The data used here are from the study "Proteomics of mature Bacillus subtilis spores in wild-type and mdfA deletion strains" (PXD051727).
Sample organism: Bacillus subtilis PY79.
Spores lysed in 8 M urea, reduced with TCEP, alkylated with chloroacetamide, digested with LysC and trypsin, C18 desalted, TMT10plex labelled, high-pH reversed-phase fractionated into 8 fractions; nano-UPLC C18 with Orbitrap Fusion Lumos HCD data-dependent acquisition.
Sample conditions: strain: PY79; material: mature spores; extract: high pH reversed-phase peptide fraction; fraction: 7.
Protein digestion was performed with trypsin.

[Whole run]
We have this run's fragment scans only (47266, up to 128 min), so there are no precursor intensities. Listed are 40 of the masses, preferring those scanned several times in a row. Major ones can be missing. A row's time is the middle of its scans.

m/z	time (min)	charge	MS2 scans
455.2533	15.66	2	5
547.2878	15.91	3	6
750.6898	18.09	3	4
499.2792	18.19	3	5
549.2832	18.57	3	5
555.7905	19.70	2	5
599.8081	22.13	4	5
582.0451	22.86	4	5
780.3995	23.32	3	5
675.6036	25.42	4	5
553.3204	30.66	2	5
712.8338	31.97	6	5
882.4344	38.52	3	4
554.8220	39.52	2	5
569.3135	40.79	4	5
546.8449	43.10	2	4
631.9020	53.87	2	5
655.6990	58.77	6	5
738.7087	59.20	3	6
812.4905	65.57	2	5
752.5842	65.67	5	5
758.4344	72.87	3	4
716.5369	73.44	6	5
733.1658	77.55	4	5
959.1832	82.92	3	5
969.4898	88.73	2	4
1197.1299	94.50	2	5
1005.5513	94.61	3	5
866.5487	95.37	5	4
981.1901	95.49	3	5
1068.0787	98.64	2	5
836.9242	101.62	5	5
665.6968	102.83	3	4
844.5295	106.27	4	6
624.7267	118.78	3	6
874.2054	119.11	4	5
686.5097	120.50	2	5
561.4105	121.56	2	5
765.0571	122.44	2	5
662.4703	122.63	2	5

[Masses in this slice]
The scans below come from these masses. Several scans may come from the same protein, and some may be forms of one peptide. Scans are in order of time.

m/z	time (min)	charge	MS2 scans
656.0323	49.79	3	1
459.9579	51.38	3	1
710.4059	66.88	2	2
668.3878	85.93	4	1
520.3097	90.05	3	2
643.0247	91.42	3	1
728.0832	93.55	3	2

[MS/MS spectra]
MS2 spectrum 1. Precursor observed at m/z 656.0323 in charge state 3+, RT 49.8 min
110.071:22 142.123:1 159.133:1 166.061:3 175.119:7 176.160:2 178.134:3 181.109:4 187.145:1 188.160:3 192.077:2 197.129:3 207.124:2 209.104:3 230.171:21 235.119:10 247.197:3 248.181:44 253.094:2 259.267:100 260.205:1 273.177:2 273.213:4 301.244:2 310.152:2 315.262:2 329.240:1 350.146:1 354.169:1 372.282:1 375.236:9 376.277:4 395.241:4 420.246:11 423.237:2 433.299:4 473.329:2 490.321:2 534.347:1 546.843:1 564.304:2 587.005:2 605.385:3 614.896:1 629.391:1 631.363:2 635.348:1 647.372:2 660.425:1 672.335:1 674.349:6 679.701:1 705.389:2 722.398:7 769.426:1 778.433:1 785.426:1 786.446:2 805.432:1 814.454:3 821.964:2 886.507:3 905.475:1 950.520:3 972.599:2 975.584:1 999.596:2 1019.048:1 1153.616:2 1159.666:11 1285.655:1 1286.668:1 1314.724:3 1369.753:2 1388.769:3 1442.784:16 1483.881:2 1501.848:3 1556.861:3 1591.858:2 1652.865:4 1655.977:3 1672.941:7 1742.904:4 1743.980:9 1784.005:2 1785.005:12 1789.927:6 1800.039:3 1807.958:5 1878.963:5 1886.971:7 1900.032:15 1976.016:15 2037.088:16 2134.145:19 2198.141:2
Top hit: no reliable match

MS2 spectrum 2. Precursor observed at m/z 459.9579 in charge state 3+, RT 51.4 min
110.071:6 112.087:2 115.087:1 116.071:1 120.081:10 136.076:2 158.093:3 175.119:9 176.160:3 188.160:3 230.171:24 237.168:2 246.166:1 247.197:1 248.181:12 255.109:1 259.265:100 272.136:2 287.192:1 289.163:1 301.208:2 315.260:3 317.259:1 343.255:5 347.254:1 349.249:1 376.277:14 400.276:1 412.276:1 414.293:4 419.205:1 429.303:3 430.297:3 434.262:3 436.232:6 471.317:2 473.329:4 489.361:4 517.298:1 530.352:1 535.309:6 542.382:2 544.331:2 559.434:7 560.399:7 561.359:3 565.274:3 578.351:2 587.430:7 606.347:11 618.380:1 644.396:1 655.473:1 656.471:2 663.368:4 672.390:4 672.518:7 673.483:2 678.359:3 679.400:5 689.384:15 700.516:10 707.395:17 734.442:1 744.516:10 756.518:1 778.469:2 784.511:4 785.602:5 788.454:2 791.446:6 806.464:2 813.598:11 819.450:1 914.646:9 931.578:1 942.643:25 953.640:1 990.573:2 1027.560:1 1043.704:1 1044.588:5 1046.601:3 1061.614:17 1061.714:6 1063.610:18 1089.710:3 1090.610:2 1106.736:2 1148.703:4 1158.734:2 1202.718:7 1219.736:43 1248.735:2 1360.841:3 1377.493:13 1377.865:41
Top hit: [TMT6plex]-K[TMT6plex]LLEFNR
Reliability: confident, 99%
Not ruled out: -
Fragment assignments:
imm(R-NH3) 112.087
imm(F) 120.081
y1-NH3 158.093
y1 175.119
tag ion 230.171
y2-NH3 272.136
y2 289.163
y3-NH3 419.205
y3 436.232
a1 559.434
y4 565.274
b1 587.430
a2 672.518
y5 678.359
b2 700.516
a3 785.602
y6 791.446
b3 813.598
a4 914.646
b4 942.643
a5 1061.714
b5 1089.710
precursor 1377.865

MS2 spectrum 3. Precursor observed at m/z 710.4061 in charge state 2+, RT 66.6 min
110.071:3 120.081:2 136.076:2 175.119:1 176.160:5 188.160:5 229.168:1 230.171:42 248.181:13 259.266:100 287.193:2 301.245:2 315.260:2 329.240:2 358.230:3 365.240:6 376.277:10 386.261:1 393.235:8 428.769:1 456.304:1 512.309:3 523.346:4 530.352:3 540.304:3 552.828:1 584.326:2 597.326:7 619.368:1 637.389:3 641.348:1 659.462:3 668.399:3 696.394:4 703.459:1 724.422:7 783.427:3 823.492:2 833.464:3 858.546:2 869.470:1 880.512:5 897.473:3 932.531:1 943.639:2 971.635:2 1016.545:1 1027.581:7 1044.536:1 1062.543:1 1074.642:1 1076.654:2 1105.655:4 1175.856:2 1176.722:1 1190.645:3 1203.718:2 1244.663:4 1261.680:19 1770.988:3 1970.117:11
Top hit: [TMT6plex]-YFGVSNFK[TMT6plex]
Reliability: confident, 99%
Not ruled out: -
Fragment assignments:
imm(F) 120.081
imm(Y) 136.076
tag ion 230.171
a1 365.240
y1 376.277
b1 393.235
a2 512.309
y2 523.346
b2 540.304
b3 597.326
y3 637.389
a4 668.399
b4 696.394
y4 724.422
b5 783.427
y5 823.492
a6 869.470
y6 880.512
b6 897.473
a7 1016.545
y7 1027.581
b7 1044.536

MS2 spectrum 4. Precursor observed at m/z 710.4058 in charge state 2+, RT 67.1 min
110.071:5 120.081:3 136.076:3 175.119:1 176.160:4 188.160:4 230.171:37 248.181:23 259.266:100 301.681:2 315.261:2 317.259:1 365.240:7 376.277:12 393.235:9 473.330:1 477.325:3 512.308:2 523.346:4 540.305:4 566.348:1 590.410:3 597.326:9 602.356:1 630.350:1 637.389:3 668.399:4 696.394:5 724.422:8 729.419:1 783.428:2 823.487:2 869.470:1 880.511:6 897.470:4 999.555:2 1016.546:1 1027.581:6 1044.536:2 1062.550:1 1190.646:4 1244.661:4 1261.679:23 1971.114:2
The same precursor as scan 3. The peaks in common include scan 3's b7, y1, y2, y3, y4, y5, y6 and y7.
Top hit: [TMT6plex]-YFGVSNFK[TMT6plex]
Reliability: confident, 99%
Not ruled out: -
Fragment assignments:
imm(F) 120.081
imm(Y) 136.076
tag ion 230.171
a1 365.240
y1 376.277
b1 393.235
a2 512.308
y2 523.346
b2 540.305
b3 597.326
y3 637.389
a4 668.399
b4 696.394
y4 724.422
b5 783.428
y5 823.487
a6 869.470
y6 880.511
b6 897.470
a7 1016.546
y7 1027.581
b7 1044.536

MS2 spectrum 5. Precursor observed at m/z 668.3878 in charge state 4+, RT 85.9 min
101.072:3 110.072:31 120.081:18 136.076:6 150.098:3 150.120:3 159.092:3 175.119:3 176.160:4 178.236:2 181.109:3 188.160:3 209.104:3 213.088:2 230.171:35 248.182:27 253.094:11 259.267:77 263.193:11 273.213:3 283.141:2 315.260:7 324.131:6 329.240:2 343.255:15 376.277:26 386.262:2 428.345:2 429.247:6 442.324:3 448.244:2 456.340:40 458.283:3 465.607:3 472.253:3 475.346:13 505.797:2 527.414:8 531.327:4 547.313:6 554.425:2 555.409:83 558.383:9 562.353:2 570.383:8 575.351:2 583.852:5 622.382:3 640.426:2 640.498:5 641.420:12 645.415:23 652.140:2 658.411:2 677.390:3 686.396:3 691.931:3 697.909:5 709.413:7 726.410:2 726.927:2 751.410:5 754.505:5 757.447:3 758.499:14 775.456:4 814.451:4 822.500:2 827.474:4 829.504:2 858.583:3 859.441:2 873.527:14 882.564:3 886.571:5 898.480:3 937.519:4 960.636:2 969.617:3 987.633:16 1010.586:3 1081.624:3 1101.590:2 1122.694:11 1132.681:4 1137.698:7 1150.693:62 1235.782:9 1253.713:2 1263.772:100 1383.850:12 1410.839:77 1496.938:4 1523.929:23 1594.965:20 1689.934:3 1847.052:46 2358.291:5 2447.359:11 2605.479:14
Top hit: [TMT6plex]-EK[TMT6plex]GLTYLFIAHDLSM[Oxidation]VK[TMT6plex] as its M+2 isotope
Reliability: confident, 99%
Not ruled out: -
Fragment assignments:
imm(H) 110.072
imm(F) 120.081
imm(Y) 136.076
int AH-CO 181.109
int AH 209.104
tag ion 230.171
int HD 253.094
int AHD 324.131
y1 376.277
y2 475.346
y3-CH4SO 558.383
y3 622.382
y4-CH4SO 645.415
y4 709.413
y5-CH4SO 758.499
y5 822.500
a4 858.583
y6-CH4SO 873.527
b4 886.571
y6 937.519
b5-H2O 969.617
b5 987.633
y7-CH4SO 1010.586
y8-CH4SO 1081.624
a6 1122.694
b6-H2O 1132.681
b6 1150.693
a7 1235.782
b7 1263.772
b8 1410.839
b9 1523.929
b10 1594.965
b12 1847.052

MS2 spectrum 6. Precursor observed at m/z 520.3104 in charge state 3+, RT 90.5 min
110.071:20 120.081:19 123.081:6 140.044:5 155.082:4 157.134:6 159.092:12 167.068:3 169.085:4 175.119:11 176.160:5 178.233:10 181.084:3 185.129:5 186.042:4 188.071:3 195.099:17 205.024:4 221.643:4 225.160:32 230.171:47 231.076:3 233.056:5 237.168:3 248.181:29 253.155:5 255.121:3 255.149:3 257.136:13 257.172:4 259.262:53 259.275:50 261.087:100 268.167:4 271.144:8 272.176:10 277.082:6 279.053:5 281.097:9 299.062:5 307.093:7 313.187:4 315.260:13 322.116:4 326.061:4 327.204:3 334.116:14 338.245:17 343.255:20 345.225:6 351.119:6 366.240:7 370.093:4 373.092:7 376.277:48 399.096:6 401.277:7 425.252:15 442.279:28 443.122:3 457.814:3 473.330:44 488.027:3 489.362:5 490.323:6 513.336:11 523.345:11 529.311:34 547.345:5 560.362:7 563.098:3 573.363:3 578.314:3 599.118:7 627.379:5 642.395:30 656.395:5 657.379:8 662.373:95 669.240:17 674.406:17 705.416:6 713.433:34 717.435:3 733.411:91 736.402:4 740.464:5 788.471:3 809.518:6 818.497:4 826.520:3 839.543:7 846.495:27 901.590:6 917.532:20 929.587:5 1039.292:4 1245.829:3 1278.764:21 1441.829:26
Top hit: [TMT6plex]-LFGN[Deamidated]ALALSPGLR
Reliability: confident, 99%
Not ruled out: -
Fragment assignments:
imm(F) 120.081
y1 175.119
y4^2 221.643
tag ion 230.171
int PGL 268.167
y6-NH3^2 313.187
a1 315.260
b1 343.255
y3 345.225
y4-NH3 425.252
y4 442.279
b2 490.323
y5 529.311
b3 547.345
y6 642.395
b4 662.373
a5 705.416
y7 713.433
b5 733.411
a6 818.497
y8 826.520
b6 846.495
b7 917.532

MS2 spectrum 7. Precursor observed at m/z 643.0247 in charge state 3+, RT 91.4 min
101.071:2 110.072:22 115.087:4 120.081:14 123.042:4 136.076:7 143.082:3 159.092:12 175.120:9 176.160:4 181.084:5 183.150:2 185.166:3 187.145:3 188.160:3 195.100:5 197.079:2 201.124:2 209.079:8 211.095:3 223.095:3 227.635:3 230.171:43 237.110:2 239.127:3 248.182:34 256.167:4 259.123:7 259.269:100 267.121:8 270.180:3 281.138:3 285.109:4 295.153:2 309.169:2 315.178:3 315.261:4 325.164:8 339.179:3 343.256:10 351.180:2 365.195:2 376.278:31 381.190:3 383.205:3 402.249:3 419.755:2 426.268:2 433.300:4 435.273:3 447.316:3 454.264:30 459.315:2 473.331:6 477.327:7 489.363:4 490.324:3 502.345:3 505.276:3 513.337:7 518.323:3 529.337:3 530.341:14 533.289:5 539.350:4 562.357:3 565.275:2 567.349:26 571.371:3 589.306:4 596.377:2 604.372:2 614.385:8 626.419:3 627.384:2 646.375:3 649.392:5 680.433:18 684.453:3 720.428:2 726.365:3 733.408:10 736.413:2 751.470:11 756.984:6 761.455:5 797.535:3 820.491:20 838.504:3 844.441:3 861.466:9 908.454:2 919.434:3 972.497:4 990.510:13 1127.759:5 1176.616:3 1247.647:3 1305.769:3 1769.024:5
Top hit: [TMT6plex]-SHILASVEQSLMNLR
Reliability: confident, 99%
Not ruled out: -
Fragment assignments:
imm(Q) 101.071
imm(H) 110.072
y1 175.120
b2^2 227.635
tag ion 230.171
y5-NH3^2 315.178
y3 402.249
b6^2 419.755
a2 426.268
int HILA 435.273
b2 454.264
y4 533.289
a3 539.350
b3 567.349
y5 646.375
b4 680.433
y6 733.408
b5 751.470
b6-H2O 820.491
b6 838.504
y7-NH3 844.441
y7 861.466
y8-H2O 972.497
y8 990.510
y10 1176.616
y11 1247.647

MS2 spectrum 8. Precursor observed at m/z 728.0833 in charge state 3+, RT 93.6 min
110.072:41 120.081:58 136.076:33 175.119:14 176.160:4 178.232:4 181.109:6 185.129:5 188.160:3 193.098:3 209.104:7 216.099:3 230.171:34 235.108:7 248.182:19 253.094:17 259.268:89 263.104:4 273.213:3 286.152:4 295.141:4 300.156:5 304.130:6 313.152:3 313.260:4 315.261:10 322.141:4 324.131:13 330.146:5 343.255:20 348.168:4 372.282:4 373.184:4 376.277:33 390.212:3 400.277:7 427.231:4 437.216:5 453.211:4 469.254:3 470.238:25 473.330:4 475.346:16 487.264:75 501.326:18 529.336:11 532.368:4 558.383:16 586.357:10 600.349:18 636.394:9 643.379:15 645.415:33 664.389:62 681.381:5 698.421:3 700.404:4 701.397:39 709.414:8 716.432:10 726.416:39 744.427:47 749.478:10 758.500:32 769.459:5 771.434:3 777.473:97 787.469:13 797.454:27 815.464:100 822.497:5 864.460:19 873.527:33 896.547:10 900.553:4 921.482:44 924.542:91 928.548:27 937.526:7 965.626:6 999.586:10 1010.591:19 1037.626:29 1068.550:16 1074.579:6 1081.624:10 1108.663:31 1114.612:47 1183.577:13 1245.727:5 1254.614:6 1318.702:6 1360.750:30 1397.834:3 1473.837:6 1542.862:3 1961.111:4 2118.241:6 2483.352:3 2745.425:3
Top hit: [TMT6plex]-GLTYLFIAHDLSM[Oxidation]VK[TMT6plex]
Reliability: confident, 98%
Not ruled out: -
Fragment assignments:
imm(H) 110.072
imm(F) 120.081
imm(Y) 136.076
tag ion 230.171
int AHD 324.131
a2 372.282
y1 376.277
b2 400.277
int IAHD 437.216
int HDLS 453.211
int FIAH 469.254
a3 473.330
y2 475.346
b3 501.326
y3-CH4SO 558.383
a4 636.394
y4-CH4SO 645.415
b4 664.389
y4 709.414
a5 749.478
y5-CH4SO 758.500
b5 777.473
y5 822.497
y6-CH4SO 873.527
a6 896.547
b6 924.542
y6 937.526
y7-CH4SO 1010.591
b7 1037.626
y7 1074.579
y8-CH4SO 1081.624
b8 1108.663
b9 1245.727
b10 1360.750
b11 1473.837
b12-H2O 1542.862
Probably mixed in: [TMT6plex]-IWGGTALADFGYTIPSQR, charge 3, m/z 728.05; its peaks: y1 175.119, y3 390.212, y4 487.264, b2 529.336, b3 586.357, y5 600.349, b4 643.379, y6 701.397, b5 744.427, b6 815.464, y7 864.460, y8 921.482, b7 928.548, b8 999.586, y9 1068.550, b9 1114.612, y10 1183.577, y11 1254.614, b11 1318.702

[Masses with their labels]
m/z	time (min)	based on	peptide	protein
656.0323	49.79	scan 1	unlabelled	-
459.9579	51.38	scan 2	[TMT6plex]-K[TMT6plex]LLEFNR	oppF
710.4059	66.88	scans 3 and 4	[TMT6plex]-YFGVSNFK[TMT6plex]	ycsN
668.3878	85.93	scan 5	[TMT6plex]-EK[TMT6plex]GLTYLFIAHDLSM[Oxidation]VK[TMT6plex] as its M+2 isotope	oppF
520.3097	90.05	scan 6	[TMT6plex]-LFGN[Deamidated]ALALSPGLR	ycsN
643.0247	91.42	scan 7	[TMT6plex]-SHILASVEQSLMNLR	ycsN
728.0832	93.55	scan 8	[TMT6plex]-GLTYLFIAHDLSM[Oxidation]VK[TMT6plex]	oppF

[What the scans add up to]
- Scans 2, 5 and 8: 3 peptides of Oligopeptide transport ATP-binding protein OppF (oppF, P24137). These scans cover residues 81-87 and 199-215 of its 305 residues.
- Scans 3, 4, 6 and 7: 3 peptides of Uncharacterized oxidoreductase YcsN (ycsN, P42972). These scans cover residues 61-73, 104-118 and 154-161 of its 300 residues.